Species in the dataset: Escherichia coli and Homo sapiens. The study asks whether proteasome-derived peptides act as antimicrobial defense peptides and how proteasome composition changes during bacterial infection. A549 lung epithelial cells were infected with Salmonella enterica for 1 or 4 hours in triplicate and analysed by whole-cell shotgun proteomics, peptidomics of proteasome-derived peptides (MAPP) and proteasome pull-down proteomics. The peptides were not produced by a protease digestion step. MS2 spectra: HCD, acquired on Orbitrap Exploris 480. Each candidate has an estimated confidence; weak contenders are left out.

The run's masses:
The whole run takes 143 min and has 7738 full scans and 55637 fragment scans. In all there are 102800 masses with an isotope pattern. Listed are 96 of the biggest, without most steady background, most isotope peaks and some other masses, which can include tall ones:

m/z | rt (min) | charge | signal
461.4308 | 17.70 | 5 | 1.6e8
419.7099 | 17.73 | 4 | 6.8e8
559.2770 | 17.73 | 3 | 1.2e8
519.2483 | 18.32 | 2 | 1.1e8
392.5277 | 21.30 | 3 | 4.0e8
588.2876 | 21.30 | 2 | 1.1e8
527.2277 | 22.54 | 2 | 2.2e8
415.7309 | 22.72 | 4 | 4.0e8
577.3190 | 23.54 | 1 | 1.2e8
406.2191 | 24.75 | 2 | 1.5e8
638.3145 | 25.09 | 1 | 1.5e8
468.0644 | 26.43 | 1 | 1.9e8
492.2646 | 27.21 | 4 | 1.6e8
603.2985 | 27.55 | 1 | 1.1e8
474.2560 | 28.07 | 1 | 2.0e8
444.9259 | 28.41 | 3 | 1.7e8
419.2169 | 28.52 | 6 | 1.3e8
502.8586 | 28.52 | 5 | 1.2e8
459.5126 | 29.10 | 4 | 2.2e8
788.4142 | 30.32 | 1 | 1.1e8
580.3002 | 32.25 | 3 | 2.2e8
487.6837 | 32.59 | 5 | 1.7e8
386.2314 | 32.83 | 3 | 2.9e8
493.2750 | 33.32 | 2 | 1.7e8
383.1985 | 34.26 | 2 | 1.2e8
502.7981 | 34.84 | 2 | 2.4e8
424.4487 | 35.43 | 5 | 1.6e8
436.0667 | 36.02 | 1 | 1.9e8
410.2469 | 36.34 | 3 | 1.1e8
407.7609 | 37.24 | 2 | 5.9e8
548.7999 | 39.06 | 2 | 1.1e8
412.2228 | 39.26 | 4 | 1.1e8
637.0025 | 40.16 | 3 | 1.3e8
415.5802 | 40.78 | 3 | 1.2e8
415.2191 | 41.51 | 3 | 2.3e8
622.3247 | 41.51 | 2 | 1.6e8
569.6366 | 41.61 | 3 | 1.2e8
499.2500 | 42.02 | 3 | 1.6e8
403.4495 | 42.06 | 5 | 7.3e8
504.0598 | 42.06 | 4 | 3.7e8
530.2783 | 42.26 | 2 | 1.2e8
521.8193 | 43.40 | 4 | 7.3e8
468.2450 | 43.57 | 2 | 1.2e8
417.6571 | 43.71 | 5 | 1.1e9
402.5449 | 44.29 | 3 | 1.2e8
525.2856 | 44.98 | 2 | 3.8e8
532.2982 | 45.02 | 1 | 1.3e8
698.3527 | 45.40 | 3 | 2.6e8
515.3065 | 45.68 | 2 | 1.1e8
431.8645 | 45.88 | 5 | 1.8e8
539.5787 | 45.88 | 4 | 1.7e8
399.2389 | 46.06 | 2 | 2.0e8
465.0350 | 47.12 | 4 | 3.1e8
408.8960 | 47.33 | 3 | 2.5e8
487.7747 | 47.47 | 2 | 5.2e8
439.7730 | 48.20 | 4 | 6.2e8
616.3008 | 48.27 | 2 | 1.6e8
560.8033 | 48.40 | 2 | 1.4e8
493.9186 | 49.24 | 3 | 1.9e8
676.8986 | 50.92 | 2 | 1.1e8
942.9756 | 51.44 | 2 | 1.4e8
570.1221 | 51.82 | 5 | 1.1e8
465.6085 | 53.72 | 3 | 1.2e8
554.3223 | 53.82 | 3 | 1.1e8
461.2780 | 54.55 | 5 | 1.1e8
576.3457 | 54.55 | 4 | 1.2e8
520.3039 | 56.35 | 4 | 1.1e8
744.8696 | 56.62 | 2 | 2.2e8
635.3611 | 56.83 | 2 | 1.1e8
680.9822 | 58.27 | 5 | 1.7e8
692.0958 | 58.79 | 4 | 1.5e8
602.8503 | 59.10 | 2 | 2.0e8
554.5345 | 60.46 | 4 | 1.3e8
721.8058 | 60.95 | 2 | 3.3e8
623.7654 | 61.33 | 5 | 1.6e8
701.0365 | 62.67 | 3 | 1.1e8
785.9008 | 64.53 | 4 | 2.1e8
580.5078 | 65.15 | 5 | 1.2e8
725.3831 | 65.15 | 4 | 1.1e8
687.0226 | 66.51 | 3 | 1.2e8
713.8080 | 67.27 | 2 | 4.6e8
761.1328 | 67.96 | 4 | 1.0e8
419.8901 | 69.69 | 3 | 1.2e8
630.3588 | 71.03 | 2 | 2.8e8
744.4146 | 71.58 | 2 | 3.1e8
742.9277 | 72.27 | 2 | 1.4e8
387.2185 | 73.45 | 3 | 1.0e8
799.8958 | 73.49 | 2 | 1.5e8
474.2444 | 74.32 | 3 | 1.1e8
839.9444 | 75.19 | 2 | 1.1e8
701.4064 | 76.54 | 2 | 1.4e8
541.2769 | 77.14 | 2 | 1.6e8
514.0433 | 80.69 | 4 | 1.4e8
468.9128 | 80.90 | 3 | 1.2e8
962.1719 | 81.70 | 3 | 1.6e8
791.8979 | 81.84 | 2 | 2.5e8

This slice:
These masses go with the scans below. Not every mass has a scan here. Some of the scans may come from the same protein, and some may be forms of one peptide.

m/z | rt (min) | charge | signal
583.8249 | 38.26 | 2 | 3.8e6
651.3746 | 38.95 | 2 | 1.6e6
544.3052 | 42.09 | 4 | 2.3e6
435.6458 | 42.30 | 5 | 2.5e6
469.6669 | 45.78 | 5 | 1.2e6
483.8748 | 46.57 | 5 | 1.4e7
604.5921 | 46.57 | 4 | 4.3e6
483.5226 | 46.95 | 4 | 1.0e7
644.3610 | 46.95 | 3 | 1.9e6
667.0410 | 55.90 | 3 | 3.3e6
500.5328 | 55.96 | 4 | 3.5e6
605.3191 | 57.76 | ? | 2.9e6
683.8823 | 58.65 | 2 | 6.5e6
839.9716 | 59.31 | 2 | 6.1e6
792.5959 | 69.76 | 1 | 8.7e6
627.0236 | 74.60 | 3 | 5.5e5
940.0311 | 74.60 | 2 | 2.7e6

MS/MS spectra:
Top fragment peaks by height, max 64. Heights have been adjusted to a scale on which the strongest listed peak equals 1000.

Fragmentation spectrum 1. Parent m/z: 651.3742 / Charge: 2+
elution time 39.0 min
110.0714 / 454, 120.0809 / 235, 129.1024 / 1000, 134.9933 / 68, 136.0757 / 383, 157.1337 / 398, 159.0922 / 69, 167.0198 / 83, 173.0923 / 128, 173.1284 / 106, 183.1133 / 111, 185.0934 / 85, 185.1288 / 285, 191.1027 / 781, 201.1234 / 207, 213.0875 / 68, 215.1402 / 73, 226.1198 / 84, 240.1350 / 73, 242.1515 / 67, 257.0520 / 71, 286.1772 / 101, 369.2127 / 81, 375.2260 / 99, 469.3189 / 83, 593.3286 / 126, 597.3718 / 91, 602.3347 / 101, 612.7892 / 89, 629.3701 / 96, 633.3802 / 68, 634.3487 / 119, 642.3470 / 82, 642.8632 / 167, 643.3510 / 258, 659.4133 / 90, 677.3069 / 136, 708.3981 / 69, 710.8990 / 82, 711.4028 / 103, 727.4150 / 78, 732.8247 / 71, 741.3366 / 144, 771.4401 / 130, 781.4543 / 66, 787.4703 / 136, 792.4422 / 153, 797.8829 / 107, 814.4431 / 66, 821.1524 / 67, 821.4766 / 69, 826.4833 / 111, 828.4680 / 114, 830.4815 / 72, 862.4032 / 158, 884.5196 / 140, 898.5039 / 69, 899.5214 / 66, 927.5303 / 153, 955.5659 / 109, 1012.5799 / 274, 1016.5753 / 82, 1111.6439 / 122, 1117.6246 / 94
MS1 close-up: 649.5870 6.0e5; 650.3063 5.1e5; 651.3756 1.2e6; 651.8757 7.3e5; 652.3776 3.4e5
Likeliest peptide: ALTTQQKLAGVTA
P(correct): 99%
Source protein: Acyl-protein thioesterase 1 (LYPLA1, O75608)
Ions assigned: 191.1027 = y(2), 157.1337 = a(2), 185.1288 = b(2), 1012.5799 = b(10), 643.3510 = b(6), 642.8632 = precursor-NH3++, 884.5196 = b(8), 787.4703 = y(8), 771.4401 = b(7), 173.0923 = y(2)-H2O, 1111.6439 = b(11), 955.5659 = b(9), 286.1772 = b(3), 1117.6246 = y(11), 659.4133 = y(7), 1016.5753 = y(10), 369.2127 = b(4)-H2O, 898.5039 = y(9)-NH3, 242.1515 = internal-LAG

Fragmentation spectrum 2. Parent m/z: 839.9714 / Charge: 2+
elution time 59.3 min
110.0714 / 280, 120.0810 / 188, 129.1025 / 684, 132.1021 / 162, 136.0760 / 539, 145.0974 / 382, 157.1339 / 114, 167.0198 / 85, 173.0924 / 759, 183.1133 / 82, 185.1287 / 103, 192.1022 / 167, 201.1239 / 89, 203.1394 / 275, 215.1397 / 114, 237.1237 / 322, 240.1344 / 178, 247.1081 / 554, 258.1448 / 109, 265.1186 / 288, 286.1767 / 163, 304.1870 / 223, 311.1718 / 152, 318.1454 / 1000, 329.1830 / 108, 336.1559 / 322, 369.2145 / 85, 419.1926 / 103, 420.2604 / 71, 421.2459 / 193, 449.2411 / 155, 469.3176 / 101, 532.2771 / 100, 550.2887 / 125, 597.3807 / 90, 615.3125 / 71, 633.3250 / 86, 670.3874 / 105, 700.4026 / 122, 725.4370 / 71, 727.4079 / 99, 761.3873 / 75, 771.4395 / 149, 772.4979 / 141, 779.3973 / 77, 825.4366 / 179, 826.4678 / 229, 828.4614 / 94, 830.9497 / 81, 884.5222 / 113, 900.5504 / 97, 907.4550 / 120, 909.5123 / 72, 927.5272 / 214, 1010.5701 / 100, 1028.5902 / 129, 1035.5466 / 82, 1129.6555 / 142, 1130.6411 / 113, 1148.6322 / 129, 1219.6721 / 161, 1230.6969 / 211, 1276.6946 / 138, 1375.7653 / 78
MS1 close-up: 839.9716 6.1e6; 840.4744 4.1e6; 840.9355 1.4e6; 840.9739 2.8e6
Likeliest peptide: YTALTTQQKLAGVTAL
P(correct): 99%
Source protein: Acyl-protein thioesterase 1 (LYPLA1, O75608)
Ions assigned: 318.1454 = b(3)-H2O, 173.0924 = internal-TA, 247.1081 = b(2)-H2O, 136.0760 = Imm-Y, 145.0974 = internal-TA-CO, 336.1559 = b(3), 237.1237 = a(2), 265.1186 = b(2), 203.1394 = y(2), 304.1870 = y(3), 1230.6969 = y(12), 421.2459 = a(4), 240.1344 = internal-GVT-H2O, 286.1767 = y(3)-H2O, 132.1021 = y(1), 1219.6721 = b(11), 449.2411 = b(4), 1129.6555 = y(11), 772.4979 = y(8), 1276.6946 = b(12), 1148.6322 = b(10), 550.2887 = b(5), 907.4550 = b(8), 215.1397 = internal-LT, 258.1448 = internal-GVT, 329.1830 = internal-AGVT, 185.1287 = y(2)-H2O, 532.2771 = b(5)-H2O, 900.5504 = y(9), 201.1239 = internal-VT, 633.3250 = b(6)-H2O, 1035.5466 = b(9), 183.1133 = internal-VT-H2O, 1375.7653 = b(13), 779.3973 = b(7), 761.3873 = b(7)-H2O

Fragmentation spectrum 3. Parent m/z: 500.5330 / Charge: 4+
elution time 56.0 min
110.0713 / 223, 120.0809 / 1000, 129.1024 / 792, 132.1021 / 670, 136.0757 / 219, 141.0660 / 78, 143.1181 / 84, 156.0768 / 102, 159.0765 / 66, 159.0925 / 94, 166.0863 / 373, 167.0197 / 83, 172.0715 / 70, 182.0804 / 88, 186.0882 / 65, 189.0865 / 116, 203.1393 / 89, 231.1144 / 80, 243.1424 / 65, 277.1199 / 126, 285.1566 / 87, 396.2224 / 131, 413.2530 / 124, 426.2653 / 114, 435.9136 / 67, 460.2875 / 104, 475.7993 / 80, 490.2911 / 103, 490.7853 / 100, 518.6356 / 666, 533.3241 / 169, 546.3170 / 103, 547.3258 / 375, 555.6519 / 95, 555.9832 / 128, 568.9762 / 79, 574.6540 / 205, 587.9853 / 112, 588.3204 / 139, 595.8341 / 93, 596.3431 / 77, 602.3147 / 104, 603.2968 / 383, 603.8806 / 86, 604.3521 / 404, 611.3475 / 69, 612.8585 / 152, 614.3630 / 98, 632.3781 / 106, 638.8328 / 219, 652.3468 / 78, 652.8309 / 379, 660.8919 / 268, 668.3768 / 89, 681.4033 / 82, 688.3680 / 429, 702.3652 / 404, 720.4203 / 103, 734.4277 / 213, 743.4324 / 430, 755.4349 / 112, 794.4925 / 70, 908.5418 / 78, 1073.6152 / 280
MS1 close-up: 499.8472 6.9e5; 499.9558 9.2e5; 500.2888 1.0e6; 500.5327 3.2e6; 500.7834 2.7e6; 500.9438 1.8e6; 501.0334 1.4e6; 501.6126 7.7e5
Likeliest peptide: KNGIPSNRIILGGFSQGGAL
P(correct): 99%
Source protein: Acyl-protein thioesterase 1 (LYPLA1, O75608)
Ions assigned: 120.0809 = Imm-F, 132.1021 = y(1), 547.3258 = b(10)++, 660.8919 = b(13)++, 734.4277 = b(14)++, 396.2224 = b(4)-NH3, 413.2530 = b(4), 632.3781 = b(12)++, 490.7853 = b(9)++, 203.1393 = y(2), 285.1566 = internal-NGI, 603.8806 = b(11)++, 681.4033 = internal-PSNRII, 243.1424 = b(2), 186.0882 = internal-GGA

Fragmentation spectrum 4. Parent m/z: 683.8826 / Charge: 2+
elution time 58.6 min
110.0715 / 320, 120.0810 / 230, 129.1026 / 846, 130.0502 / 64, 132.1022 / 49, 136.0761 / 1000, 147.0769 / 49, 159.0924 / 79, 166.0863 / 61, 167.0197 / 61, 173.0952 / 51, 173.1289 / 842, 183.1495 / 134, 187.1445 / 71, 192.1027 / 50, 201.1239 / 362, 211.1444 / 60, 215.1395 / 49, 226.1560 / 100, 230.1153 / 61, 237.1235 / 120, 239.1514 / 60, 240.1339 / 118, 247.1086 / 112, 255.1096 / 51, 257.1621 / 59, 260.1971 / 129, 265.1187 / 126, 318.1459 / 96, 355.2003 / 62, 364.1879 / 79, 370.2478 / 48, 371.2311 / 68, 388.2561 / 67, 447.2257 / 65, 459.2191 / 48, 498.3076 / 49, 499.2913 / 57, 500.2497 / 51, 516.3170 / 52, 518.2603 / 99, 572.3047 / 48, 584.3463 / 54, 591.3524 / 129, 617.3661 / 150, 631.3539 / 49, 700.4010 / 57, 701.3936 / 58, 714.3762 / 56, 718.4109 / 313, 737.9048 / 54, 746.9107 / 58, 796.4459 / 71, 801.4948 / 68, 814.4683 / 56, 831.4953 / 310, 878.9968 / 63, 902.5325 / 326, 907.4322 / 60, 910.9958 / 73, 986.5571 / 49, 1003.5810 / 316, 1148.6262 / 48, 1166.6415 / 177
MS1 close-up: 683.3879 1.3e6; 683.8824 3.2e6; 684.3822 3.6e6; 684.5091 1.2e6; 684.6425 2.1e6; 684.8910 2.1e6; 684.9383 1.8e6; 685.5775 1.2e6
Likeliest peptide: SLYTALTTQQKL
P(correct): 99%
Source protein: Acyl-protein thioesterase 1 (LYPLA1, O75608)
Ions assigned: 136.0761 = Imm-Y, 173.1289 = a(2), 201.1239 = b(2), 902.5325 = y(8), 1003.5810 = y(9), 718.4109 = y(6), 831.4953 = y(7), 1166.6415 = y(10), 617.3661 = y(5), 260.1971 = y(2), 265.1187 = internal-YT, 237.1235 = internal-YT-CO, 247.1086 = internal-YT-H2O, 518.2603 = b(5)-H2O, 364.1879 = b(3), 187.1445 = internal-LT-CO, 371.2311 = y(3)-NH3, 388.2561 = y(3), 447.2257 = b(4)-H2O, 230.1153 = internal-TQ, 257.1621 = internal-QK, 700.4010 = y(6)-H2O, 499.2913 = y(4)-NH3, 814.4683 = y(7)-NH3, 516.3170 = y(4), 132.1022 = y(1), 986.5571 = y(9)-NH3, 215.1395 = internal-LT, 498.3076 = y(4)-H2O, 459.2191 = internal-TTQQ, 370.2478 = y(3)-H2O, 1148.6262 = y(10)-H2O

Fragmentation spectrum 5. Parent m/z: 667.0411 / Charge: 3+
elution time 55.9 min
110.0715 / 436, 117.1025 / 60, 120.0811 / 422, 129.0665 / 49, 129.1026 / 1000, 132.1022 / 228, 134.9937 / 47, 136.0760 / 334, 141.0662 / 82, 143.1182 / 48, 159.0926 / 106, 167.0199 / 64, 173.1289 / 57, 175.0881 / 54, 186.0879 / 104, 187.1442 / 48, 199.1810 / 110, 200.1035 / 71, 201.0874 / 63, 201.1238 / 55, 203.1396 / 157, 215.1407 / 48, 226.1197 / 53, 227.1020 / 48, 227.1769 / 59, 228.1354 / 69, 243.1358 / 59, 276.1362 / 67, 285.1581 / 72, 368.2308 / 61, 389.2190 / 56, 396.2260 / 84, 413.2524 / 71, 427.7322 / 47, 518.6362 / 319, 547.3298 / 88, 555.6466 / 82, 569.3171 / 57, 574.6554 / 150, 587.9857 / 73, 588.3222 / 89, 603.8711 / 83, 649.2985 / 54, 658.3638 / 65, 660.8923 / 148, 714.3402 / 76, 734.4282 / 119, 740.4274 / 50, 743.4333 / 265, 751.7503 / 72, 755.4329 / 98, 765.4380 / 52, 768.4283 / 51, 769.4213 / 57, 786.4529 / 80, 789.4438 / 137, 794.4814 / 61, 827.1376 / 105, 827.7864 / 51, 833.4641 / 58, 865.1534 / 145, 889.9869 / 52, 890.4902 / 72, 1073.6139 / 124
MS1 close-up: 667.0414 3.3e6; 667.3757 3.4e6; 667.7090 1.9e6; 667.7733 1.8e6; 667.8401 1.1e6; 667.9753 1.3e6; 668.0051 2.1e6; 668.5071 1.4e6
Same neutral mass as scan 3, at another charge and at about the same time. The peaks in common include scan 3's b(4), b(10)++, b(11)++, b(13)++, b(14)++, y(1) and y(2).
Likeliest peptide: KNGIPSNRIILGGFSQGGAL
P(correct): 90%
Source protein: Acyl-protein thioesterase 1 (LYPLA1, O75608)
Ions assigned: 120.0811 = Imm-F, 132.1022 = y(1), 203.1396 = y(2), 660.8923 = b(13)++, 734.4282 = b(14)++, 186.0879 = internal-GGA, 547.3298 = b(10)++, 396.2260 = b(4)-NH3, 603.8711 = b(11)++, 285.1581 = internal-NGI, 890.4902 = b(18)-H2O++ 13C, 413.2524 = b(4), 228.1354 = internal-LGG, 833.4641 = b(16)-NH3++, 226.1197 = b(2)-NH3, 889.9869 = b(18)-H2O++

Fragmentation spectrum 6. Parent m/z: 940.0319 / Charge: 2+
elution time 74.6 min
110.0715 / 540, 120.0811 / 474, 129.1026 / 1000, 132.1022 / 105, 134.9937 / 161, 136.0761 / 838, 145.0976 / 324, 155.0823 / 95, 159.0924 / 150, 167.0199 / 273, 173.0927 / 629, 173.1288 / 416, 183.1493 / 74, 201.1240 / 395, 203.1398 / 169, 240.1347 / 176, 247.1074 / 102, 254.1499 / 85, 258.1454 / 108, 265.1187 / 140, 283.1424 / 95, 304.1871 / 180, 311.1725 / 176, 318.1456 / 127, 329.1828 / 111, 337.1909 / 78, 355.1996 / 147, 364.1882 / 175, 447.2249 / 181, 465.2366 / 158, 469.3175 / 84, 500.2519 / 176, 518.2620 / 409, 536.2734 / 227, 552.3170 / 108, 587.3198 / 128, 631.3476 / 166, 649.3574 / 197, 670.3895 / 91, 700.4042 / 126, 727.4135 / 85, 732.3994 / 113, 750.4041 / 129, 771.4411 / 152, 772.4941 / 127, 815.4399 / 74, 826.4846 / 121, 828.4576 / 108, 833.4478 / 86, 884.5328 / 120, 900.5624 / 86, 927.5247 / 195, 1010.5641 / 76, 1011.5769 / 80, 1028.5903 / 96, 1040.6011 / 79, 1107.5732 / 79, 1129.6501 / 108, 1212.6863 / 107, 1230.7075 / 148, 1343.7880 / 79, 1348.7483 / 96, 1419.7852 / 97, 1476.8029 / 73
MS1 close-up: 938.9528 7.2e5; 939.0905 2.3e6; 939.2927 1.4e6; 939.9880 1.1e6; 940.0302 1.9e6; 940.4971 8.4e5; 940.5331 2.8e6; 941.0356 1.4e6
Relative to scan 2, the neutral mass is about 200.12 Da heavier. The peaks in common include scan 2's y(1), y(2), y(3), y(8), y(9), y(11) and y(12). Moved by the same mass: scan 2's b(2) to 465.2366 (b(4) here), b(3) to 536.2734 (b(5) here), b(4) to 649.3574 (b(6) here), b(5) to 750.4041 (b(7) here), b(8) to 1107.5732 (b(10) here).
Likeliest peptide: SLYTALTTQQKLAGVTAL
P(correct): 99%
Source protein: Acyl-protein thioesterase 1 (LYPLA1, O75608)
Ions assigned: 136.0761 = Imm-Y, 173.0927 = internal-TA, 173.1288 = a(2), 518.2620 = b(5)-H2O, 201.1240 = b(2), 145.0976 = internal-TA-CO, 536.2734 = b(5), 649.3574 = b(6), 447.2249 = b(4)-H2O, 304.1871 = y(3), 240.1347 = internal-GVT-H2O, 364.1882 = b(3), 203.1398 = y(2), 631.3476 = b(6)-H2O, 465.2366 = b(4), 1230.7075 = y(12), 265.1187 = internal-YT, 750.4041 = b(7), 772.4941 = y(8), 732.3994 = b(7)-H2O, 329.1828 = internal-AGVT, 258.1454 = internal-GVT, 1129.6501 = y(11), 1212.6863 = y(12)-H2O, 132.1022 = y(1), 247.1074 = internal-YT-H2O, 1419.7852 = b(13), 1348.7483 = b(12), 155.0823 = internal-TA-H2O, 833.4478 = b(8)-H2O, 900.5624 = y(9), 1011.5769 = y(10)-NH3, 1107.5732 = b(10), 1343.7880 = y(13), 1476.8029 = b(14)

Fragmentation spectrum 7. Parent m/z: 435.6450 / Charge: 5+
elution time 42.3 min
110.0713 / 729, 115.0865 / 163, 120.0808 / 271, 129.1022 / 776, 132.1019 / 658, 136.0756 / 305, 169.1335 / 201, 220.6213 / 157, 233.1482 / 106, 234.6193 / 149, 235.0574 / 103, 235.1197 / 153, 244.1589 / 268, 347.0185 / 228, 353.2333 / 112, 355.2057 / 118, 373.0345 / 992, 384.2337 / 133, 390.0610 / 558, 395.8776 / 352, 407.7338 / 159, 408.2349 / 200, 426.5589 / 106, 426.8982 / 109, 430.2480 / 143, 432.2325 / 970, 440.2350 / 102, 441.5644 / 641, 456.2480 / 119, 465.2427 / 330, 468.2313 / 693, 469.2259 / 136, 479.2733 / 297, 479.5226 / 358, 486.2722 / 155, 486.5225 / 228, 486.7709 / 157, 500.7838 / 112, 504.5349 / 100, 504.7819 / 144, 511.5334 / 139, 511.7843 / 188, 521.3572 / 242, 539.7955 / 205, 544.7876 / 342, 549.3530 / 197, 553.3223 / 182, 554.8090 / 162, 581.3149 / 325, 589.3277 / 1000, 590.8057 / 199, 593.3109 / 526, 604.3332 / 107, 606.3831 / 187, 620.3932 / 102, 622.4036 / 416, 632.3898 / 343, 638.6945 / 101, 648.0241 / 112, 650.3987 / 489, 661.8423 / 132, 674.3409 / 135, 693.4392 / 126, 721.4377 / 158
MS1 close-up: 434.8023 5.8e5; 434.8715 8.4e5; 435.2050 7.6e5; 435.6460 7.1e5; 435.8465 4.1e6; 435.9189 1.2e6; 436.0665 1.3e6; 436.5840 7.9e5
Likeliest peptide: RSSHIKYICPHAPVRPVTL
P(correct): 99%
Source protein: Acyl-protein thioesterase 1 (LYPLA1, O75608)
Ions assigned: 110.0713 = Imm-H, 468.2313 = b(4), 132.1019 = y(1), 441.5644 = b(11)+++, 593.3109 = b(10)++, 650.3987 = internal-PVRPVT, 395.8776 = b(10)+++, 544.7876 = b(9)++, 465.2427 = b(12)+++, 581.3149 = b(5), 136.0756 = Imm-Y, 549.3530 = internal-PVRPV, 553.3223 = a(5), 234.6193 = b(4)++, 661.8423 = b(11)++, 355.2057 = b(6)++, 648.0241 = b(17)+++, 233.1482 = y(2), 440.2350 = a(4)

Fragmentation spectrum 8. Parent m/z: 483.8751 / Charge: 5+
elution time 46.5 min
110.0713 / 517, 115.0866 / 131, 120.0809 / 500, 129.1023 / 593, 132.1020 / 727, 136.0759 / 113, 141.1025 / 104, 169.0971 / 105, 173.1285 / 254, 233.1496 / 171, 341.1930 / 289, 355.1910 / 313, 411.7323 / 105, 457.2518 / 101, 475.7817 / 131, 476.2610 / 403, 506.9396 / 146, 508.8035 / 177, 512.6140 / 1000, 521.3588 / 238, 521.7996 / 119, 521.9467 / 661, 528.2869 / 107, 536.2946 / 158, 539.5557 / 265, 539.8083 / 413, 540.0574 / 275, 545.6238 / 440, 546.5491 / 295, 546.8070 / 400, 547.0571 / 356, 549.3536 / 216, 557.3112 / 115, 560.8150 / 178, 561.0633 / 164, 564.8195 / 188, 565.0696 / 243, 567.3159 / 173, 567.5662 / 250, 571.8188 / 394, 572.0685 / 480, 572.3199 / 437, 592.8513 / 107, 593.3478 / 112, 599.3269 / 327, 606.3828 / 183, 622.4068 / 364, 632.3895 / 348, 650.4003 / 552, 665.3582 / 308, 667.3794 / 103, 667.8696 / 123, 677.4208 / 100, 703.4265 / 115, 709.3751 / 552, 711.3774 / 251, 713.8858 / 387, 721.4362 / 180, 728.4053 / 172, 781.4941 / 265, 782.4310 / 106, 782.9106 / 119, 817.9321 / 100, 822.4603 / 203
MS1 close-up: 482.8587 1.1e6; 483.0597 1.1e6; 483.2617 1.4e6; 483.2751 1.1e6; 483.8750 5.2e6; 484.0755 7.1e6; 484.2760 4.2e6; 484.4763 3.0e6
Against scan 7, this peptide measures about 241.15 Da heavier. Shared peaks include that scan's y(1) and y(2). Moved by the same mass, divided by the ion's charge: that scan's b(4) to 709.3751 (b(7) here), b(4)++ to 355.1910 (b(7)++ here), b(5) to 822.4603 (b(8) here), b(6)++ to 475.7817 (b(9)++ here), b(9)++ to 665.3582 (b(12)++ here).
Likeliest peptide: AGIRSSHIKYICPHAPVRPVTL
P(correct): 99%
Source protein: Acyl-protein thioesterase 1 (LYPLA1, O75608)
Ions assigned: 132.1020 = y(1), 521.9467 = b(14)+++, 650.4003 = internal-PVRPVT, 709.3751 = b(7), 110.0713 = Imm-H, 545.6238 = b(15)+++, 572.3199 = b(6), 476.2610 = b(13)+++, 713.8858 = b(13)++, 355.1910 = b(7)++, 665.3582 = b(12)++, 781.4941 = y(7), 549.3536 = internal-PVRPV, 822.4603 = b(8), 728.4053 = b(20)+++, 233.1496 = y(2), 475.7817 = b(9)++, 557.3112 = b(10)++, 136.0759 = Imm-Y, 411.7323 = b(8)++, 817.9321 = b(15)++

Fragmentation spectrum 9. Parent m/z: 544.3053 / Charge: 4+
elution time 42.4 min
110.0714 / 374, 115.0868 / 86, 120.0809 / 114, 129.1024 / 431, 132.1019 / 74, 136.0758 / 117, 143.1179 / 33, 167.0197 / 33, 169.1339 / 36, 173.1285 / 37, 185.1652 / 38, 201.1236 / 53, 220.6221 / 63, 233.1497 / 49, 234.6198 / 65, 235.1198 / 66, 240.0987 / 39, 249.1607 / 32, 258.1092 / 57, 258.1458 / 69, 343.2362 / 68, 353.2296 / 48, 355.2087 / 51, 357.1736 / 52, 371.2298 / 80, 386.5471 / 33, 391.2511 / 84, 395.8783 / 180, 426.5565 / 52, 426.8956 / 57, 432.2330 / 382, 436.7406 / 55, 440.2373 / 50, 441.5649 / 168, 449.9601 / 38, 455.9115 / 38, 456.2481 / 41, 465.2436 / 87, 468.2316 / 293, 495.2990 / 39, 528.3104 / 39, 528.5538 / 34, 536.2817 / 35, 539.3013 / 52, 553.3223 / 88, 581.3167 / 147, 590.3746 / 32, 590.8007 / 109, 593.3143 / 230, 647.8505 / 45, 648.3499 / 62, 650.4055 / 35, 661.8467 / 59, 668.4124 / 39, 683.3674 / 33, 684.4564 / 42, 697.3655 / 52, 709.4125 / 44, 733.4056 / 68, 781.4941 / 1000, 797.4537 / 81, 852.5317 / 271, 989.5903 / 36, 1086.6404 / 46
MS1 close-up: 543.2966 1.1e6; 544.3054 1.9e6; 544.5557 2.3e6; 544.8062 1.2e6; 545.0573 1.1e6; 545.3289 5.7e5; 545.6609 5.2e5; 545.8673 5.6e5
Same neutral mass as scan 7, in a different charge state and at about the same time. Shared peaks include scan 7's b(6)++, b(10)++, b(10)+++, b(11)++, b(11)+++, b(12)+++, y(1) and y(2).
Likeliest peptide: RSSHIKYICPHAPVRPVTL
P(correct): 99%
Source protein: Acyl-protein thioesterase 1 (LYPLA1, O75608)
Ions assigned: 781.4941 = y(7), 110.0714 = Imm-H, 468.2316 = b(4), 852.5317 = y(8), 593.3143 = b(10)++, 395.8783 = b(10)+++, 441.5649 = b(11)+++, 581.3167 = b(5), 136.0758 = Imm-Y, 553.3223 = a(5), 465.2436 = b(12)+++, 391.2511 = y(7)++, 797.4537 = y(14)++, 132.1019 = y(1), 733.4056 = y(13)++, 235.1198 = internal-PH, 234.6198 = b(4)++, 661.8467 = b(11)++, 436.7406 = b(7)++, 201.1236 = internal-VT, 697.3655 = b(12)++, 355.2087 = b(6)++, 440.2373 = a(4), 233.1497 = y(2), 353.2296 = internal-PVR, 1086.6404 = y(10), 709.4125 = b(6), 495.2990 = y(9)++, 173.1285 = internal-VT-CO, 989.5903 = y(9)

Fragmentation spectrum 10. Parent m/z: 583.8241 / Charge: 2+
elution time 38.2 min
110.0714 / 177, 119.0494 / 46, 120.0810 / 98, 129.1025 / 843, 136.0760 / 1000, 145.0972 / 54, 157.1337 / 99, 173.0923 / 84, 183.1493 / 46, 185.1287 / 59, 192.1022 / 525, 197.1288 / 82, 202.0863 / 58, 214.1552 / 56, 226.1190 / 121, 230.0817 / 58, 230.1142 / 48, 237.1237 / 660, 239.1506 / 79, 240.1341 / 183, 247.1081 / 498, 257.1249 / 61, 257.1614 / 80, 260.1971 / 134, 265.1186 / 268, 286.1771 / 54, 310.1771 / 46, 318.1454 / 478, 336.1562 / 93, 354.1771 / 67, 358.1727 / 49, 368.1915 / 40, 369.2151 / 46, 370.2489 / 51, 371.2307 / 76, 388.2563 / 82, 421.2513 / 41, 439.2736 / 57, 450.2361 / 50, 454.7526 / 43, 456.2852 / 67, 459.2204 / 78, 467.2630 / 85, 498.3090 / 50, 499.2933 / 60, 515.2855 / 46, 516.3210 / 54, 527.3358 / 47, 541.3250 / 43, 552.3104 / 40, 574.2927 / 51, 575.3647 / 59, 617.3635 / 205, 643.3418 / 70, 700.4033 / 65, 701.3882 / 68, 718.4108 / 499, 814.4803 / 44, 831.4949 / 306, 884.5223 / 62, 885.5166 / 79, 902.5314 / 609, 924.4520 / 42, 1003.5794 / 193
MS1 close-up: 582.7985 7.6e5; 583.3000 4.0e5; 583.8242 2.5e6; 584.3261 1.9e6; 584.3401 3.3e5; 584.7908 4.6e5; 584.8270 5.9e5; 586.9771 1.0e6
Against scan 4, this peptide measures about 200.12 Da lighter. The peaks in common include scan 4's y(2), y(3), y(5), y(6), y(7), y(8) and y(9).
Likeliest peptide: YTALTTQQKL
P(correct): 99%
Source protein: Acyl-protein thioesterase 1 (LYPLA1, O75608)
Ions assigned: 136.0760 = Imm-Y, 237.1237 = a(2), 902.5314 = y(8), 718.4108 = y(6), 247.1081 = b(2)-H2O, 318.1454 = b(3)-H2O, 831.4949 = y(7), 265.1186 = b(2), 617.3635 = y(5), 1003.5794 = y(9), 260.1971 = y(2), 157.1337 = internal-AL-CO, 336.1562 = b(3), 173.0923 = internal-TA, 388.2563 = y(3), 257.1614 = internal-QK, 459.2204 = internal-TTQQ, 371.2307 = y(3)-NH3, 701.3882 = y(6)-NH3, 700.4033 = y(6)-H2O, 884.5223 = y(8)-H2O, 257.1249 = internal-QQ, 499.2933 = y(4)-NH3, 185.1287 = internal-AL, 286.1771 = internal-TAL, 145.0972 = internal-TA-CO, 358.1727 = internal-TQQ, 230.1142 = internal-TQ

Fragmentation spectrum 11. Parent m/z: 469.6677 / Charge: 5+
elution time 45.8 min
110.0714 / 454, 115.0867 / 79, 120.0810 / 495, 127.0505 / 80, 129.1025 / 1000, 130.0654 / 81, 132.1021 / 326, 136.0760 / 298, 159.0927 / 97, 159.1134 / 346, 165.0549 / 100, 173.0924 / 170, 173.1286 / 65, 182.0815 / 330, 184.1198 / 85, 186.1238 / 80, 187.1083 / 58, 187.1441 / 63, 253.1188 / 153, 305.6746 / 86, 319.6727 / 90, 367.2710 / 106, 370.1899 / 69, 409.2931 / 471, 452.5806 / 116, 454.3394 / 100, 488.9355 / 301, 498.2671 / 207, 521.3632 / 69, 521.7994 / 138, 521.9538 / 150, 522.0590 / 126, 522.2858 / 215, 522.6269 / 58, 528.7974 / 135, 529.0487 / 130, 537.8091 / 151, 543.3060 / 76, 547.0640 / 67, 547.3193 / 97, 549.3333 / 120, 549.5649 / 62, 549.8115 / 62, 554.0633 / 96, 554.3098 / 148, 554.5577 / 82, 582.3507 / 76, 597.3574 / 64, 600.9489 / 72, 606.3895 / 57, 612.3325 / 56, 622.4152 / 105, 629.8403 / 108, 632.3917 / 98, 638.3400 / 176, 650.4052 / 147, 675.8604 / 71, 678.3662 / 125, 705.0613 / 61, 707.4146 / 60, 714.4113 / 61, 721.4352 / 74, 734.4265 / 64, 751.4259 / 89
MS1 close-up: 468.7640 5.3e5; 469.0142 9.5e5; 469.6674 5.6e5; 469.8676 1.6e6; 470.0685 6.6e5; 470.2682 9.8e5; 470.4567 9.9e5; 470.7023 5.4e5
Compared with scan 8, the neutral mass is about 71.04 Da lighter. The peaks in common include that scan's y(1). Moved by the same mass, divided by the ion's charge: scan 8's b(7) to 638.3400 (b(6) here), b(7)++ to 319.6727 (b(6)++ here), b(8) to 751.4259 (b(7) here), b(10)++ to 521.7994 (b(9)++ here), b(12)++ to 629.8403 (b(11)++ here).
Likeliest peptide: GIRSSHIKYICPHAPVRPVTL
P(correct): 90%
Source protein: Acyl-protein thioesterase 1 (LYPLA1, O75608)
Ions assigned: 110.0714 = Imm-H, 132.1021 = y(1), 136.0760 = Imm-Y, 498.2671 = b(13)+++, 638.3400 = b(6), 521.7994 = b(9)++, 678.3662 = b(12)++, 452.5806 = b(12)+++, 629.8403 = b(11)++, 319.6727 = b(6)++, 751.4259 = b(7)

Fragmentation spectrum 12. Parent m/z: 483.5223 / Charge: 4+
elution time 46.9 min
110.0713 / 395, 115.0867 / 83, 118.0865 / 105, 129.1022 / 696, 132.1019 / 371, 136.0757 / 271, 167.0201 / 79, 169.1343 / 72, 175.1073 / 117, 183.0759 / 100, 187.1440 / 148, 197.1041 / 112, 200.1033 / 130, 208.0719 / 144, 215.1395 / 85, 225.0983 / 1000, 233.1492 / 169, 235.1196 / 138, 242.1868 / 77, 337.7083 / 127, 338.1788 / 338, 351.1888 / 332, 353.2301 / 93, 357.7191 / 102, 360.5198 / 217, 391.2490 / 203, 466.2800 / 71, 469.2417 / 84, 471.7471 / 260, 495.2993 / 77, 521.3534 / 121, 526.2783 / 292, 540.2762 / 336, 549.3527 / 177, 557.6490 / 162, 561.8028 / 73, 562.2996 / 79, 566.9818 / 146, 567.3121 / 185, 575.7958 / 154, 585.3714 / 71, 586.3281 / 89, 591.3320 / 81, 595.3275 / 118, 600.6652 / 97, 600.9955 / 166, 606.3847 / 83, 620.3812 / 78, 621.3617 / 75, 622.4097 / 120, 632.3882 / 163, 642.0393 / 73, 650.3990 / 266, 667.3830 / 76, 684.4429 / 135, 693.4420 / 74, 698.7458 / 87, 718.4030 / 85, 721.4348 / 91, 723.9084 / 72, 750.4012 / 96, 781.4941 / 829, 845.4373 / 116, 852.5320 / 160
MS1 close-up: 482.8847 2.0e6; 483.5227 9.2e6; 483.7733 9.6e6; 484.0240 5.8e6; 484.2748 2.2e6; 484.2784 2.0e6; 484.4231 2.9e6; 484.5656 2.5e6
Against scan 7, this peptide measures about 243.13 Da lighter. Shared peaks include that scan's y(1) and y(2). Moved by the same mass, divided by the ion's charge: that scan's b(4) to 225.0983 (b(2) here), b(5) to 338.1788 (b(3) here), b(10)++ to 471.7471 (b(8)++ here), b(11)++ to 540.2762 (b(9)++ here), b(11)+++ to 360.5198 (b(9)+++ here).
Likeliest peptide: SHIKYICPHAPVRPVTL
P(correct): 99%
Source protein: Acyl-protein thioesterase 1 (LYPLA1, O75608)
Ions assigned: 225.0983 = b(2), 781.4941 = y(7), 110.0713 = Imm-H, 132.1019 = y(1), 338.1788 = b(3), 540.2762 = b(9)++, 136.0757 = Imm-Y, 650.3990 = internal-PVRPVT, 471.7471 = b(8)++, 360.5198 = b(9)+++, 391.2490 = y(7)++, 567.3121 = b(15)+++ 13C, 549.3527 = internal-PVRPV, 233.1492 = y(2), 600.9955 = b(16)+++ 13C, 852.5320 = y(8), 575.7958 = b(10)++, 566.9818 = b(15)+++, 235.1196 = internal-PH, 684.4429 = y(6), 595.3275 = y(11)++, 845.4373 = b(7), 197.1041 = a(2), 600.6652 = b(16)+++, 353.2301 = internal-PVR, 586.3281 = y(11)-H2O++, 215.1395 = y(2)-H2O, 242.1868 = internal-IK, 495.2993 = y(9)++, 466.2800 = b(4), 585.3714 = y(5)

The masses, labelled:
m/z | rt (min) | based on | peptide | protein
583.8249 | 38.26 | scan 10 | YTALTTQQKL | LYPLA1
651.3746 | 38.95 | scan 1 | ALTTQQKLAGVTA | LYPLA1
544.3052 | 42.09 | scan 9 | RSSHIKYICPHAPVRPVTL | LYPLA1
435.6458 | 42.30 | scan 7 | RSSHIKYICPHAPVRPVTL | LYPLA1
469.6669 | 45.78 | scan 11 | GIRSSHIKYICPHAPVRPVTL | LYPLA1
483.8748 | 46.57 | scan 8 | AGIRSSHIKYICPHAPVRPVTL | LYPLA1
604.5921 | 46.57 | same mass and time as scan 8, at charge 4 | AGIRSSHIKYICPHAPVRPVTL | LYPLA1
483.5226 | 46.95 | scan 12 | SHIKYICPHAPVRPVTL | LYPLA1
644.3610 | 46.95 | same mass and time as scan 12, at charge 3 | SHIKYICPHAPVRPVTL | LYPLA1
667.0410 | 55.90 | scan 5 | KNGIPSNRIILGGFSQGGAL | LYPLA1
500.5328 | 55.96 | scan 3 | KNGIPSNRIILGGFSQGGAL | LYPLA1
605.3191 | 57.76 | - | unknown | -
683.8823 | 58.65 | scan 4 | SLYTALTTQQKL | LYPLA1
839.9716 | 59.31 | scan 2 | YTALTTQQKLAGVTAL | LYPLA1
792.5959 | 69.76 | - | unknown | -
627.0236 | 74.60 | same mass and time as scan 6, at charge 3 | SLYTALTTQQKLAGVTAL | LYPLA1
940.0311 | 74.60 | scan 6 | SLYTALTTQQKLAGVTAL | LYPLA1

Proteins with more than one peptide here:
- Scans 1, 2, 3, 4, 5, 6, 7, 8, 9, 10, 11 and 12: 10 peptides of Acyl-protein thioesterase 1 (LYPLA1, O75608). These scans cover residues 42-63 and 105-142 of its 230 residues.